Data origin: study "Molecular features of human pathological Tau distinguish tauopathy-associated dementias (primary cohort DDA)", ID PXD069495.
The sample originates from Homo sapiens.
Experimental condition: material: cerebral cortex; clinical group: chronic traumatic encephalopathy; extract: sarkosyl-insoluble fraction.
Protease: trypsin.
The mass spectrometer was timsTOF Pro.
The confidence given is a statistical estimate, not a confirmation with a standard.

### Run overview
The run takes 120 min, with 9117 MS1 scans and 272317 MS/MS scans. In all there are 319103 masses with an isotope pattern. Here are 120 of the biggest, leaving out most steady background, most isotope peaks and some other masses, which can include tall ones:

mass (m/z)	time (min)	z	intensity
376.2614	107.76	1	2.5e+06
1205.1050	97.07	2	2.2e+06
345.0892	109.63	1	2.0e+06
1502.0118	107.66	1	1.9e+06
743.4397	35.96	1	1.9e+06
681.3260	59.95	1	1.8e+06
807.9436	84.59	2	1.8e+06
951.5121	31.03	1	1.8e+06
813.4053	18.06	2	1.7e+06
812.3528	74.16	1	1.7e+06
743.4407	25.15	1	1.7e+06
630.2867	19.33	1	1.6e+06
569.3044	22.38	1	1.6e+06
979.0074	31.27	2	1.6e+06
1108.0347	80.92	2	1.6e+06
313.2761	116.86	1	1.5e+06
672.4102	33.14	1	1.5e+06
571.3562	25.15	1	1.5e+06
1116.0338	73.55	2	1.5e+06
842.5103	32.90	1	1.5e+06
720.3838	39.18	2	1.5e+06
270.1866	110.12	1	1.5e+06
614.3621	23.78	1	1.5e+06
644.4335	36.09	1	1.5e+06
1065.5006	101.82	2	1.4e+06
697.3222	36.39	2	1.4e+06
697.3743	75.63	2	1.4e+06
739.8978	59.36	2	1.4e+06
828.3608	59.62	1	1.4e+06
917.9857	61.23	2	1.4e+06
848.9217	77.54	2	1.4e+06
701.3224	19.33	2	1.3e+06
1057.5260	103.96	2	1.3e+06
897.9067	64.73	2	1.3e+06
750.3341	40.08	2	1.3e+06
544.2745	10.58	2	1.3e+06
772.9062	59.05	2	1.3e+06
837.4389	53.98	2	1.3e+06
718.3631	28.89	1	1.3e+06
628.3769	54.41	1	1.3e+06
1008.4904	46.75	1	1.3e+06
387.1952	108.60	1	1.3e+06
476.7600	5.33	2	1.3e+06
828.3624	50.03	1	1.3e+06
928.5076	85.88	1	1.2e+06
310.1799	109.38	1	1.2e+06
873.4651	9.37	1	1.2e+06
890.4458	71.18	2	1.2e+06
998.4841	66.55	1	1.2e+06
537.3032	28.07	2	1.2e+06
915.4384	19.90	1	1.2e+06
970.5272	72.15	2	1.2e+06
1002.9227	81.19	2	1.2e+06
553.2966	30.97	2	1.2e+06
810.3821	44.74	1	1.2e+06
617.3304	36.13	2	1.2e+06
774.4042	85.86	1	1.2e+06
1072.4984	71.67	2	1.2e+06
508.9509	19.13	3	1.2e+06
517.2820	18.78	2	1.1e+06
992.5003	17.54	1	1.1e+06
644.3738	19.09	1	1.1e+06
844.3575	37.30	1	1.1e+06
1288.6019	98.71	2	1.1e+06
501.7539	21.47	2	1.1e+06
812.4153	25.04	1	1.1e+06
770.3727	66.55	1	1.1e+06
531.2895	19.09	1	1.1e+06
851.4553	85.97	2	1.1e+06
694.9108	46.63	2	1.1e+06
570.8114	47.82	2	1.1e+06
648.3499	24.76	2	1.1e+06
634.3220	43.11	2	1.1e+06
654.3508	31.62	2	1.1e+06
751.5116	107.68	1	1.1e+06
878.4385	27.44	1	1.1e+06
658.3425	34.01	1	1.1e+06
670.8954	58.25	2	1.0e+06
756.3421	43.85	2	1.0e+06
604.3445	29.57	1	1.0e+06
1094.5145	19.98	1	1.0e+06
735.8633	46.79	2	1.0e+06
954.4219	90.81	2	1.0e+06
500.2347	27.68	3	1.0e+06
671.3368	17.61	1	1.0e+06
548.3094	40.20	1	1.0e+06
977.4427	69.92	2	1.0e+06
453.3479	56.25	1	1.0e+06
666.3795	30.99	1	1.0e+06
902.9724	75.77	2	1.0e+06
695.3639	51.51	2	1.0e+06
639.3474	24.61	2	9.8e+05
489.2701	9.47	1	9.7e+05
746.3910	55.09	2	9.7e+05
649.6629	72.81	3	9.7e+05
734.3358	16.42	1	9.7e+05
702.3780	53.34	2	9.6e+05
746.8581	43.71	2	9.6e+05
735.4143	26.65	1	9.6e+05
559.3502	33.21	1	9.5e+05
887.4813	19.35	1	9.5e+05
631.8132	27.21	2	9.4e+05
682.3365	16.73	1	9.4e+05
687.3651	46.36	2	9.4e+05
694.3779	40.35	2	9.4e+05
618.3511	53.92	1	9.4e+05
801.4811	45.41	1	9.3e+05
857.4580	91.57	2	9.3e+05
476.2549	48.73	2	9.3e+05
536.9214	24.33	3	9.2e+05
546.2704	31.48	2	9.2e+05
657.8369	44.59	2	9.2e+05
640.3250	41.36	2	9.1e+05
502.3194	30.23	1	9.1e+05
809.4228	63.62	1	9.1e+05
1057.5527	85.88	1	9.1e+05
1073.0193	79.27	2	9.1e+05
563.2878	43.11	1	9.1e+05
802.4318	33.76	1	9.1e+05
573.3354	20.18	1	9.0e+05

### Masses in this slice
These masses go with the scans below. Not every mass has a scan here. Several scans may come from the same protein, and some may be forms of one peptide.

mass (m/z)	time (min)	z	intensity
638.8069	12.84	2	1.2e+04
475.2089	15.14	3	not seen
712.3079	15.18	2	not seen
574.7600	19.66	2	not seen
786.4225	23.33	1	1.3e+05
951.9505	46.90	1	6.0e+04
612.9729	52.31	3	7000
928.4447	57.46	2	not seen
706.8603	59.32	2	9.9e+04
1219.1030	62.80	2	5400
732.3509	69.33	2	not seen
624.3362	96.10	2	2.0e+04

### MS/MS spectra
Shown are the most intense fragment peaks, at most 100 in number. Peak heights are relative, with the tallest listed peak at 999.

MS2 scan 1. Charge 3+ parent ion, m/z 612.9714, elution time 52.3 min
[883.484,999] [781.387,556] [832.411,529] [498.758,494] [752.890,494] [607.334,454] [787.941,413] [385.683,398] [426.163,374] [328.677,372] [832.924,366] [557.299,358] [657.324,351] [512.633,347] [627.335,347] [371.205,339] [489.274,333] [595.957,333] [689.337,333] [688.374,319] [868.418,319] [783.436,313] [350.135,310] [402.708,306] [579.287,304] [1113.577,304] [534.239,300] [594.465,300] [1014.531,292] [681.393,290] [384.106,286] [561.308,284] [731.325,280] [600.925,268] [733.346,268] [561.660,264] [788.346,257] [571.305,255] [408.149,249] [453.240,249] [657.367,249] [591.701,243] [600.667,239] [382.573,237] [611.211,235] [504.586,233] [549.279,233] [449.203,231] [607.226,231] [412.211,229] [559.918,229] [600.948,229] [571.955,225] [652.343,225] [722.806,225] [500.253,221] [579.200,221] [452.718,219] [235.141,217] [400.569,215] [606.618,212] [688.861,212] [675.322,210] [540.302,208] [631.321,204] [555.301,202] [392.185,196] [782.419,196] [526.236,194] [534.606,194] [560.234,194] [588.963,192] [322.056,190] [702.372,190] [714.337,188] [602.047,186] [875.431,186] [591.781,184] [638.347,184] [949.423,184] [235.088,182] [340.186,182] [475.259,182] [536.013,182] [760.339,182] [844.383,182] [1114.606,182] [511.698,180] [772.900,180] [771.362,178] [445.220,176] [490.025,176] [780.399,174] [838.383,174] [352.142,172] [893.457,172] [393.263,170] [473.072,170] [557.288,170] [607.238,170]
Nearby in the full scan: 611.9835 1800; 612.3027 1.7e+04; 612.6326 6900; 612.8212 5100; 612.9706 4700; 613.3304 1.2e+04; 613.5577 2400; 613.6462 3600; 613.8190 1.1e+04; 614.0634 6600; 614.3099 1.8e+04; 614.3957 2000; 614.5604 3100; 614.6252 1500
Peak identities:
- y5+, 681.39
- y6+ +T, 782.42
- y7+ +T, 883.48
- y8+ +M, 1014.53
- y9+ +V, 1113.58
- y9++, 557.30
- y11++ +YV, 688.37
- y12++ +E, 752.89
- y13++ +G, 781.39
- y15++ +ST, 875.43
- y8-H2O++, 498.76
- b6-H2O+, 607.24
Best hit: SSTGEYVVMTTHFHLK
Reliability: firm, 99%

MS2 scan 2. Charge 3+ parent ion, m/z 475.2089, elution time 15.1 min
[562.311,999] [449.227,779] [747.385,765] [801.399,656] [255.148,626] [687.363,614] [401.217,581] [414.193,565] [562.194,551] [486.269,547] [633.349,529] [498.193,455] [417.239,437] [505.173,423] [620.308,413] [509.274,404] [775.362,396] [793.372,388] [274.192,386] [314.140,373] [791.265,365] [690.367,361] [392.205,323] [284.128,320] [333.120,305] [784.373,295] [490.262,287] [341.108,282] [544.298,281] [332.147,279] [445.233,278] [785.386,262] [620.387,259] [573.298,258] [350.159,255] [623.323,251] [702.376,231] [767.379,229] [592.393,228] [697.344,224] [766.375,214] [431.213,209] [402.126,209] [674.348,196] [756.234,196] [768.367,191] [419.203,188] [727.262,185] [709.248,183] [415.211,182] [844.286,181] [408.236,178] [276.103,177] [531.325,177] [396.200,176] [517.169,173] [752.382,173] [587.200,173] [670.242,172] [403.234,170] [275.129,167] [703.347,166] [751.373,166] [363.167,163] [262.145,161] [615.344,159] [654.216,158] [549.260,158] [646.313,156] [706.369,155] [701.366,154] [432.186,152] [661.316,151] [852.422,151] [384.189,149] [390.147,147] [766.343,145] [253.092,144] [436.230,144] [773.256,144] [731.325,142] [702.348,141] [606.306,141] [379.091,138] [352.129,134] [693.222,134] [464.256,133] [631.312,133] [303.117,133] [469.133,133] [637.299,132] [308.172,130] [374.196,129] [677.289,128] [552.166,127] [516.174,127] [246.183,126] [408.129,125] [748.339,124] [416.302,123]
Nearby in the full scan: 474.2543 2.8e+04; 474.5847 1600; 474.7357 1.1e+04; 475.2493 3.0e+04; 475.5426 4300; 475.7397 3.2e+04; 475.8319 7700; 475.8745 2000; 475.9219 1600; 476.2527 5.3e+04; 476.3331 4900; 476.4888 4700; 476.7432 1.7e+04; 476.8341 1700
Peak identities:
- y2+ +HV, 255.15
- y3+ +H, 392.21
- y4+ +G, 449.23
- y5+ +L, 562.31
- y6+ +A, 633.35
- y7+ +G, 690.37
- y8+ +G, 747.39
- y8++, 374.20
- b2+ +M(ox)Q, 276.10
- b3+ +G, 333.12
- b4+ +G, 390.15
- b5+ +D, 505.17
- b6+ +G, 562.19
- b9+ +DGG, 791.27
- y4-H2O+, 431.21
- b6-CH4SO+, 498.19
- b8-CH4SO+, 670.24
- b9-CH4SO+, 727.26
- b9-H2O+, 773.26
- b10-H2O+, 844.29
- internal-LGH, 308.17
- internal-GHH, 332.15
- internal-LGHH, 445.23
Best hit: M(ox)QGGDGDGGALGHHV
Reliability: firm, 99%

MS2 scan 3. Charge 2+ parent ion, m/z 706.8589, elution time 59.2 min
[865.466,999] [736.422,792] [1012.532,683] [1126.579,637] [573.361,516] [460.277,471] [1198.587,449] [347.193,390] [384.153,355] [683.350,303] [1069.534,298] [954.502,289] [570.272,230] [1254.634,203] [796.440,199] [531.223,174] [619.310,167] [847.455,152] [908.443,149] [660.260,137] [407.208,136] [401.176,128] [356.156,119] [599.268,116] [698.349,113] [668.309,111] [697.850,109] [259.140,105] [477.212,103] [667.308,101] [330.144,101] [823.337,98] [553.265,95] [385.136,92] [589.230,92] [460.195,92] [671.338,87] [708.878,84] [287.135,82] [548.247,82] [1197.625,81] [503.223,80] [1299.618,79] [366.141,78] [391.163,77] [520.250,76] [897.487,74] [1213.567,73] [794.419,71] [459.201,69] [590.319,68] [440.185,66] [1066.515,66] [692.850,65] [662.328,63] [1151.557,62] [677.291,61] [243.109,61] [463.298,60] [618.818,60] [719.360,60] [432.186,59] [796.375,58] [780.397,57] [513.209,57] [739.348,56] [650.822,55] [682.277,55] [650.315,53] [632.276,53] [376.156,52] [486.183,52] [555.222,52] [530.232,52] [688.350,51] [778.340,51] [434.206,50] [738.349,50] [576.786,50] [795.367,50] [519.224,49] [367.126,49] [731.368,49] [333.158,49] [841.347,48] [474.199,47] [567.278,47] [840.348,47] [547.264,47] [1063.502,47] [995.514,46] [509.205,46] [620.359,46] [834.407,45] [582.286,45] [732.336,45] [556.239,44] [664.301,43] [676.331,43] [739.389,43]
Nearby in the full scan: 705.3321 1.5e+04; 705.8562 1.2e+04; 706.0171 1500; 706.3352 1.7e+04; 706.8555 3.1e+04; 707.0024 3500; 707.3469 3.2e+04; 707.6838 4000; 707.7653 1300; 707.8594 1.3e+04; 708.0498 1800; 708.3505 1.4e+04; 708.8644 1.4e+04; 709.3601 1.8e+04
Peak identities:
- y3+ +TMR, 407.21
- y4+ +Y, 570.27
- y5+ +L, 683.35
- y6+ +L, 796.44
- y7+ +T, 897.49
- y8+ +G, 954.50
- y9+ +D, 1069.53
- y10+ +E, 1198.59
- y11+ +T, 1299.62
- y11++, 650.32
- b4+, 459.20
- b6-H2O+, 599.27
- parent-H2O++, 697.85
- parent-NH3++, 698.35
- y11++ isotope, 650.82
Best hit: ITEDGTLLYTMR
Reliability: firm, 99%

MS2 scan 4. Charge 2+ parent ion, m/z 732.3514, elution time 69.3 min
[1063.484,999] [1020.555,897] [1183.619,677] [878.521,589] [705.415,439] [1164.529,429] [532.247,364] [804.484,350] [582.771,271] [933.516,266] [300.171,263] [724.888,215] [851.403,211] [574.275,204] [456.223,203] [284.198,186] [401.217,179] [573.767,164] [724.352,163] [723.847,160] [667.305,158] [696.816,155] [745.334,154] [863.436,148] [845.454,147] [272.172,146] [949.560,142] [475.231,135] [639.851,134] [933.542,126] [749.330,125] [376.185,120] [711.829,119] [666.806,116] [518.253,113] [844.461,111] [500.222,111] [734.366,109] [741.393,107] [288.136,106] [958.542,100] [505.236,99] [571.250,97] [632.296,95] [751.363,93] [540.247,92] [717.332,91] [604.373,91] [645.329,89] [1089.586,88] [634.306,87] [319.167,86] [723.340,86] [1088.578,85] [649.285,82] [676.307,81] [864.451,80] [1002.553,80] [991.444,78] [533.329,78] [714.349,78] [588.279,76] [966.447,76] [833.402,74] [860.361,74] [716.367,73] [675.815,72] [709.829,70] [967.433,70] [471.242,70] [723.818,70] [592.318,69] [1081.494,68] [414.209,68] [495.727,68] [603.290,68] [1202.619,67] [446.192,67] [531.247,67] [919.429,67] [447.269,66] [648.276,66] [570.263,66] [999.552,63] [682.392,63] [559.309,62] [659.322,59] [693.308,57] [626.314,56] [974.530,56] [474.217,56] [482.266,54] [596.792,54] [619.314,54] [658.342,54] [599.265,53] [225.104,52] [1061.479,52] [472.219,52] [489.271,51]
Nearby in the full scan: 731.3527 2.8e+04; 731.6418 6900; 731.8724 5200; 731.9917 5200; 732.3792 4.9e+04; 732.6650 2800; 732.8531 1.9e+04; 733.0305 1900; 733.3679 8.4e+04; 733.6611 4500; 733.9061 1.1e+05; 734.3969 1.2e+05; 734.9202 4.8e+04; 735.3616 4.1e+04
Peak identities:
- y3+ +N(deam)GK, 319.17
- y4+ +H, 456.22
- y5+ +F, 603.29
- y7+ +TF, 851.40
- y8+ +D, 966.45
- y9+ +P, 1063.48
- y9++, 532.25
- y10+ +T, 1164.53
- y10++, 582.77
- y11++ +W, 675.82
- b2+ +IW, 300.17
- b3+ +T, 401.22
- b6+ +PDT, 714.35
- y7-H2O+, 833.40
- y10-H2O++, 573.77
- y11-H2O++, 666.81
- y11-NH3++, 667.31
- a2+, 272.17
- parent-H2O++, 723.34
- parent-NH3++, 723.85
- internal-PDTFFH, 745.33
- parent-NH3++ isotope, 724.35
Best hit: IWTPDTFFHN(deam)GK
Reliability: good, 90%

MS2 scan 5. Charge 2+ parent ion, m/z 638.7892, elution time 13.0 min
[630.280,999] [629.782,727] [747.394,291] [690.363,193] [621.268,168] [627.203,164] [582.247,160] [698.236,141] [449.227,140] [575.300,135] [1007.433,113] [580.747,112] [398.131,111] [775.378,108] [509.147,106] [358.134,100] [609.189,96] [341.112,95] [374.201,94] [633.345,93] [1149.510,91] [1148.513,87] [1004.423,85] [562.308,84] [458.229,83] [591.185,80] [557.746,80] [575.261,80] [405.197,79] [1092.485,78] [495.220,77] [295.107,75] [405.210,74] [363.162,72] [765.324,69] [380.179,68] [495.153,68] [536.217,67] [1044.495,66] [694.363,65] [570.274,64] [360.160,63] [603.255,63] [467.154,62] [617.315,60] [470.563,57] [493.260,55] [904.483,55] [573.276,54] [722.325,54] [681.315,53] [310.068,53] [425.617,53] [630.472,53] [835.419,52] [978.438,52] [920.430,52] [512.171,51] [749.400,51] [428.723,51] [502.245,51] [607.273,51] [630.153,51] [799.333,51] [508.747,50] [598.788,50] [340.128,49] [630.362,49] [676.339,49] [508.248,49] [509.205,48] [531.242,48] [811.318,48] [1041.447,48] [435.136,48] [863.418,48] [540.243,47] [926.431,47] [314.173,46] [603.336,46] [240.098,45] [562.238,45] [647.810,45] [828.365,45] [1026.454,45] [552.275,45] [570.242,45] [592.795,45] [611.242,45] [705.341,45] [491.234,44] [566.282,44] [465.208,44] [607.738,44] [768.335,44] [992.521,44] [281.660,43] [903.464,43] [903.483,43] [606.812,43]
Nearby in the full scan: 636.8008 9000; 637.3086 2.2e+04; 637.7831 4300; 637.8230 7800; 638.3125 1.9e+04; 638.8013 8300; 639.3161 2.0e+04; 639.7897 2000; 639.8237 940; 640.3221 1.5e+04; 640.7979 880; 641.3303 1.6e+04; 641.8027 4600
Relative to scan 2, the neutral mass is about 147.04 Da lighter. The peaks in common include scan 2's y4+, y5+, y6+, y7+, y8+ and y8++. Shifted by that mass: that scan's b5+ to 358.13 (b4+ here).
Peak identities:
- y4+, 449.23
- y5+ +L, 562.31
- y6+ +A, 633.35
- y7+ +G, 690.36
- y8+ +G, 747.39
- y8++, 374.20
- y13+, 1148.51
- b4+, 358.13
- b10+, 828.37
- b4-H2O+, 340.13
- b4-NH3+, 341.11
- b5-NH3+, 398.13
- b6-H2O+, 512.17
- b8-NH3+, 627.20
- b9-NH3+, 698.24
- b10-NH3+, 811.32
- b12-H2O+, 1004.42
- parent-H2O++, 629.78
- parent-NH3++, 630.28
- y13+ isotope, 1149.51
Best hit: QGGDGDGGALGHHV
Reliability: firm, 99%

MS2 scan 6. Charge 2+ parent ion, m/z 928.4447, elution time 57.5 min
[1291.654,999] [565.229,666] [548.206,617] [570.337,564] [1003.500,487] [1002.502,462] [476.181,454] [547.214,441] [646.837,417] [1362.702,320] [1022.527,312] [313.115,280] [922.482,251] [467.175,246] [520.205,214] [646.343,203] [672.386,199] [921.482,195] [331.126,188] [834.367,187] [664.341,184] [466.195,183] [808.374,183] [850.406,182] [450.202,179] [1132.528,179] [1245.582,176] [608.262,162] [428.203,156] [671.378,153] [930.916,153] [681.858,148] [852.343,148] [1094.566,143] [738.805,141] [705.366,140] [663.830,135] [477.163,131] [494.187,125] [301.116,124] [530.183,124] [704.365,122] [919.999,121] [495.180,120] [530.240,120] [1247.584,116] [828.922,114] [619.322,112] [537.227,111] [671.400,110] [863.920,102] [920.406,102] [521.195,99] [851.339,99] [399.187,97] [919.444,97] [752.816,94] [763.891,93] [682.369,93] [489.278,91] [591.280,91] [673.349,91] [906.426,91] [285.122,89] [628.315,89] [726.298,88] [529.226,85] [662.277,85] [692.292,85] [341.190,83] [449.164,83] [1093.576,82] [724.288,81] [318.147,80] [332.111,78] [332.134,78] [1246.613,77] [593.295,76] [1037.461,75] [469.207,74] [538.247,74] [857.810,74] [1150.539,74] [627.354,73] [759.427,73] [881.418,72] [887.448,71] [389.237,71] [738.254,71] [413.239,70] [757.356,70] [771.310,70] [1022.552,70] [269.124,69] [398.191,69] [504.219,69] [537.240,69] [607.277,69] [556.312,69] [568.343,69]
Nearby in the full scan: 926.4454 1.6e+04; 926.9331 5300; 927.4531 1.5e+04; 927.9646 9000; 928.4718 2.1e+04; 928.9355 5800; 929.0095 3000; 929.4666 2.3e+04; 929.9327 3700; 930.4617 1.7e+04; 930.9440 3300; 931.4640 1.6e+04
Peak identities:
- y5+, 570.34
- y6+ +T, 671.38
- y8+ +SY, 921.48
- y9+ +T, 1022.53
- y10+ +A, 1093.58
- y12+ +PT, 1291.65
- y12++, 646.34
- y13+ +A, 1362.70
- y13++, 681.86
- b3+ +NN(deam)T, 331.13
- b4+ +Y, 494.19
- b5+ +A, 565.23
- b6+ +P, 662.28
- b8+ +TA, 834.37
- y13-NH3++, 673.35
- b3-H2O+, 313.12
- b4-H2O+, 476.18
- b4-NH3+, 477.16
- b5-H2O+, 547.21
- b5-NH3+, 548.21
- a4+, 466.20
- parent-H2O++, 919.44
Best hit: NN(deam)TYAPTATSYTPNLAR
Reliability: fair, 70%
Also possible: N(deam)NTYAPTATSYTPNLAR, speculative, 30%
Same sequence; the site is what is uncertain.

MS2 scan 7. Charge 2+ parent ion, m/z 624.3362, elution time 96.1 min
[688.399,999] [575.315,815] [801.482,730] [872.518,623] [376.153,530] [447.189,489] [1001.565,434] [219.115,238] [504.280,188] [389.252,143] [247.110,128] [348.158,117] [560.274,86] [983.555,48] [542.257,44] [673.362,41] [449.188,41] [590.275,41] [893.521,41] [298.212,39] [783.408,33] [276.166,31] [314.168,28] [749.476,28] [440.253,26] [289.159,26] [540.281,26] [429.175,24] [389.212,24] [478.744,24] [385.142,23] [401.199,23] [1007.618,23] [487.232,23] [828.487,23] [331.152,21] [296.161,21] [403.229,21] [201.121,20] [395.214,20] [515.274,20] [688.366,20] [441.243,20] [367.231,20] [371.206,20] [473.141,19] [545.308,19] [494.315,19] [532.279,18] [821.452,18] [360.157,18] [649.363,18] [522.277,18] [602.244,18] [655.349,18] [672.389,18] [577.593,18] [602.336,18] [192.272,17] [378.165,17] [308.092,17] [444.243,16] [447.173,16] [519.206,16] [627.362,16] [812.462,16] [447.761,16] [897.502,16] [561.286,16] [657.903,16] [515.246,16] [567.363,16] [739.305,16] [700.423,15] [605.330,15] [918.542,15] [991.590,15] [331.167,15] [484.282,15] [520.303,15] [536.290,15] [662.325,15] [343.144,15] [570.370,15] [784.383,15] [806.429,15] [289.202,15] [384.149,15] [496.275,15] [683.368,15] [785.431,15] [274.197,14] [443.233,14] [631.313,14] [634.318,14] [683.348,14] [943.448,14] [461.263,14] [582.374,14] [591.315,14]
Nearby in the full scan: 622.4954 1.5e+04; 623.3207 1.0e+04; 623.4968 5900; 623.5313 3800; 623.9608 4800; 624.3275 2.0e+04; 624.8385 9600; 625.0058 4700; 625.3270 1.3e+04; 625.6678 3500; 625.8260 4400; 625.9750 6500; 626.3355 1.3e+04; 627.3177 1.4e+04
Peak identities:
- y2+ +TR, 276.17
- y3+ +L, 389.25
- y4+ +D, 504.28
- y5+ +A, 575.32
- y6+ +L, 688.40
- y7+ +L, 801.48
- y8+ +A, 872.52
- b3+ +(+26)-SFD, 376.15
- b4+ +A, 447.19
- b5+ +L, 560.27
- b6+ +L, 673.36
- b4-H2O+, 429.18
- b5-H2O+, 542.26
- b6-H2O+, 655.35
- a3+, 348.16
- a5+, 532.28
- internal-ALL, 298.21
Best hit: (+26)-SFDALLADLTR
Reliability: good, 85%

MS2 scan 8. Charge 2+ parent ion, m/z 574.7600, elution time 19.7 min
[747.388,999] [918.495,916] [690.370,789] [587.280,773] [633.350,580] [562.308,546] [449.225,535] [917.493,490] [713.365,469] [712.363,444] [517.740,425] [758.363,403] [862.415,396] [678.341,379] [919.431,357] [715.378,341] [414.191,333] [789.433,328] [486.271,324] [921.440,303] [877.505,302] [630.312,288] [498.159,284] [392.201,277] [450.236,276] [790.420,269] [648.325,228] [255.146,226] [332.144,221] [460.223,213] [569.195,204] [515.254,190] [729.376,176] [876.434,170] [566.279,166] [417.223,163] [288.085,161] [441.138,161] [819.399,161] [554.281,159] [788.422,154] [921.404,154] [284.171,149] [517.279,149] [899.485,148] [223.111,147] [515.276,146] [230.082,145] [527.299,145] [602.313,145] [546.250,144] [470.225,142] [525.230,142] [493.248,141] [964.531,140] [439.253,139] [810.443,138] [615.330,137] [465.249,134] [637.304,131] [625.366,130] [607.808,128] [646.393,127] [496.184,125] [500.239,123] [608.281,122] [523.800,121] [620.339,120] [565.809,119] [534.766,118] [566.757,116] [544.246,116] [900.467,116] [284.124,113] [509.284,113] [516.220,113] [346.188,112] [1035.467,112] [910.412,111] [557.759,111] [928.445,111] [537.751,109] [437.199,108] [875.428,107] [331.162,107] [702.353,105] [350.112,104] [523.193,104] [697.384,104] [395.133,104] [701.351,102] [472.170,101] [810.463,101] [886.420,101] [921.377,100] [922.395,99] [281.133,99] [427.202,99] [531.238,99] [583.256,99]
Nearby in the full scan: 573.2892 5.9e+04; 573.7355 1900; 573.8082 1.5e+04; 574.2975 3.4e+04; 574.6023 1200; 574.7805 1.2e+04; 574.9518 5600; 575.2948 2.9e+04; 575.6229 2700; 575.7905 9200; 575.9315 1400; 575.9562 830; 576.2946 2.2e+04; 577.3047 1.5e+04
Compared with scan 5, the neutral mass is about 128.06 Da lighter. Shared peaks include scan 5's y4+, y5+, y6+, y7+ and y8+.
Peak identities:
- y2+ +HV, 255.15
- y3+ +H, 392.20
- y4+ +G, 449.23
- y5+ +L, 562.31
- y6+ +A, 633.35
- y7+ +G, 690.37
- y8+ +G, 747.39
- y9+ +D, 862.42
- y10+ +G, 919.43
- y10++, 460.22
- y11++ +D, 517.74
- y12++ +G, 546.25
- b12++, 516.22
- b6-H2O+, 441.14
- b7-H2O+, 498.16
- b8-H2O+, 569.20
- internal-DGD, 288.09
- internal-GHH, 332.14
Best hit: GGDGDGGALGHHV
Reliability: firm, 99%

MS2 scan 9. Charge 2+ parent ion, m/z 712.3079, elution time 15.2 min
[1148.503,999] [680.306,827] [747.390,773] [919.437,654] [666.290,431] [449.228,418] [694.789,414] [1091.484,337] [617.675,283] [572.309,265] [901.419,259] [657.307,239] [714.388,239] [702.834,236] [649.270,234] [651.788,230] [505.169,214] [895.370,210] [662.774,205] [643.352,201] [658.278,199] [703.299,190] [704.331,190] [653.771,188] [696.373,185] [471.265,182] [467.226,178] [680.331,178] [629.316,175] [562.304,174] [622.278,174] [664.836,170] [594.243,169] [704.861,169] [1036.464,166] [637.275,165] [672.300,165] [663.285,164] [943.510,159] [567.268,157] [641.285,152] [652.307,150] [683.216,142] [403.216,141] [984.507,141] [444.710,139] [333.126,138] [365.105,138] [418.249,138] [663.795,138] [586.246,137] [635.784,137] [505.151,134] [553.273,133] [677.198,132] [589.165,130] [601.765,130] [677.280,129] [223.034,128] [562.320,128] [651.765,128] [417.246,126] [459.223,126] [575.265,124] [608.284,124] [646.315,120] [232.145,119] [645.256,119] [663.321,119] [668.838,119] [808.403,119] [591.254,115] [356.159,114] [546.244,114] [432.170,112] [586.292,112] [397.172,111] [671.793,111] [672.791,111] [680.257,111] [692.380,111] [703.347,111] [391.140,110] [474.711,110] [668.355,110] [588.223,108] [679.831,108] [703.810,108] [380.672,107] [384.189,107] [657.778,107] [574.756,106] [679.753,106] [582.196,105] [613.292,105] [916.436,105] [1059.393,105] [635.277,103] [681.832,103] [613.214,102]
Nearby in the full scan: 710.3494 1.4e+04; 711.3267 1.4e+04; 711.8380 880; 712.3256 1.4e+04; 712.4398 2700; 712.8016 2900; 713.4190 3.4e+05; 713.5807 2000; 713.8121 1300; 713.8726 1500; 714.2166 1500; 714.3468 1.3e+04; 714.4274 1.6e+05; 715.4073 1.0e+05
Same neutral mass as scan 2, at another charge and at about the same time. The peaks in common include that scan's b3+, b5+, y4+, y5+ and y8+.
Peak identities:
- y4+, 449.23
- y5+ +L, 562.30
- y8+ +GGA, 747.39
- y10+ +GD, 919.44
- y12+ +GD, 1091.48
- y12++, 546.24
- y13+ +G, 1148.50
- y13++, 574.76
- b3+ +M(ox)QG, 333.13
- b5+ +GD, 505.17
- b14++, 653.77
- y10-H2O+, 901.42
- b14-NH3++, 645.26
- parent-CH4SO++, 680.31
- parent-H2O++, 703.30
Best hit: M(ox)QGGDGDGGALGHHV
Reliability: firm, 99%

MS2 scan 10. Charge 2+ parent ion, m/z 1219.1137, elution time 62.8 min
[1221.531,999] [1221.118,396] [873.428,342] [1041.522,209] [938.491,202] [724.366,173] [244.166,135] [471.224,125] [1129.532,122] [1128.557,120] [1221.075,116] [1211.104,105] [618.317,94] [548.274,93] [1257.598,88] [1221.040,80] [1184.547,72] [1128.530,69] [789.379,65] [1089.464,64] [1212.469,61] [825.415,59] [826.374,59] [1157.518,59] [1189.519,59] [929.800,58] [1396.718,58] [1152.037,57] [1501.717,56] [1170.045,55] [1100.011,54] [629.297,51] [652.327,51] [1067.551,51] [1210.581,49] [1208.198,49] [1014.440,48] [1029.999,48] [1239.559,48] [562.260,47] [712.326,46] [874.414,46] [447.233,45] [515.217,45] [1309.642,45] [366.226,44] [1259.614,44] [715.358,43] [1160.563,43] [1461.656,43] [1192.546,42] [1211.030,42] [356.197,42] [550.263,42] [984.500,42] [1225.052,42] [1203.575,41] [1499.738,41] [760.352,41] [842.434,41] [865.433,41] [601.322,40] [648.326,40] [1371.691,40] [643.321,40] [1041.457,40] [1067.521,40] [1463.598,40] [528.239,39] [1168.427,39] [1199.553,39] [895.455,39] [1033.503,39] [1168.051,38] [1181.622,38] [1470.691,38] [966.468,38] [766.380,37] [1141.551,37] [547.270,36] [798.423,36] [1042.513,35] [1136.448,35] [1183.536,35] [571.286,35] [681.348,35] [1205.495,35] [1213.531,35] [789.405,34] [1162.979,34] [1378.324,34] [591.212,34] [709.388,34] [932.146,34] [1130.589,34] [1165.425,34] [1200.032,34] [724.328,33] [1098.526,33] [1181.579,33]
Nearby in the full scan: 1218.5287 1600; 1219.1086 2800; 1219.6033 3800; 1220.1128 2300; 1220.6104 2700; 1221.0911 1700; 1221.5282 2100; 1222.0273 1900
Peak identities:
- y2+ +PK, 244.17
- y5+ +TSD, 547.27
- y6+ +A, 618.32
- y9+ +PGT, 873.43
- y11+ +PA, 1041.52
- y12+ +S, 1128.56
- y13+ +E, 1257.60
- y13++, 629.30
- y15+ +EL, 1499.74
- y22++, 1098.53
- b3+ +IQN, 356.20
- b4+ +D, 471.22
- b5+ +G, 528.24
- b7+ +PV, 724.37
- b8+ +T, 825.42
- b9+ +I, 938.49
- b10+ +E, 1067.55
- b12+ +LE, 1309.64
- b13+ +S, 1396.72
- parent-NH3++, 1210.58
Best hit: IQNDGPVTIELESPAPGTATSDPK
Reliability: firm, 99%

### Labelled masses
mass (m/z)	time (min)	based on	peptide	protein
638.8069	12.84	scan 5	QGGDGDGGALGHHV	SEPTIN2
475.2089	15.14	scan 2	M(ox)QGGDGDGGALGHHV	SEPTIN2
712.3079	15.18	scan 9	M(ox)QGGDGDGGALGHHV	SEPTIN2
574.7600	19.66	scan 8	GGDGDGGALGHHV	SEPTIN2
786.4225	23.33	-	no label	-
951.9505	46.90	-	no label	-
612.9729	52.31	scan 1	SSTGEYVVMTTHFHLK	GABRA1 (or a close relative)
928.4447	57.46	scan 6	NN(deam)TYAPTATSYTPNLAR (site uncertain)	GABRA1
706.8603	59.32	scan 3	ITEDGTLLYTMR	GABRA1
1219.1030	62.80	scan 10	IQNDGPVTIELESPAPGTATSDPK	DTD1
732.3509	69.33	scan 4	IWTPDTFFHN(deam)GK	GABRA1 (or a close relative)
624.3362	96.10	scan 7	(+26)-SFDALLADLTR	DCX

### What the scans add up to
- Scans 1, 3, 4 and 6: 4 peptides of Gamma-aminobutyric acid receptor subunit alpha-1 (GABRA1, P14867). These scans cover residues 121-132, 148-159, 232-247 and 365-381 of its 456 residues. 2 of the peptides could also come from a close relative.
- Scans 2, 5, 8 and 9: 3 peptides of Septin-2 (SEPTIN2, Q15019). These scans cover residues 347-361 of its 361 residues.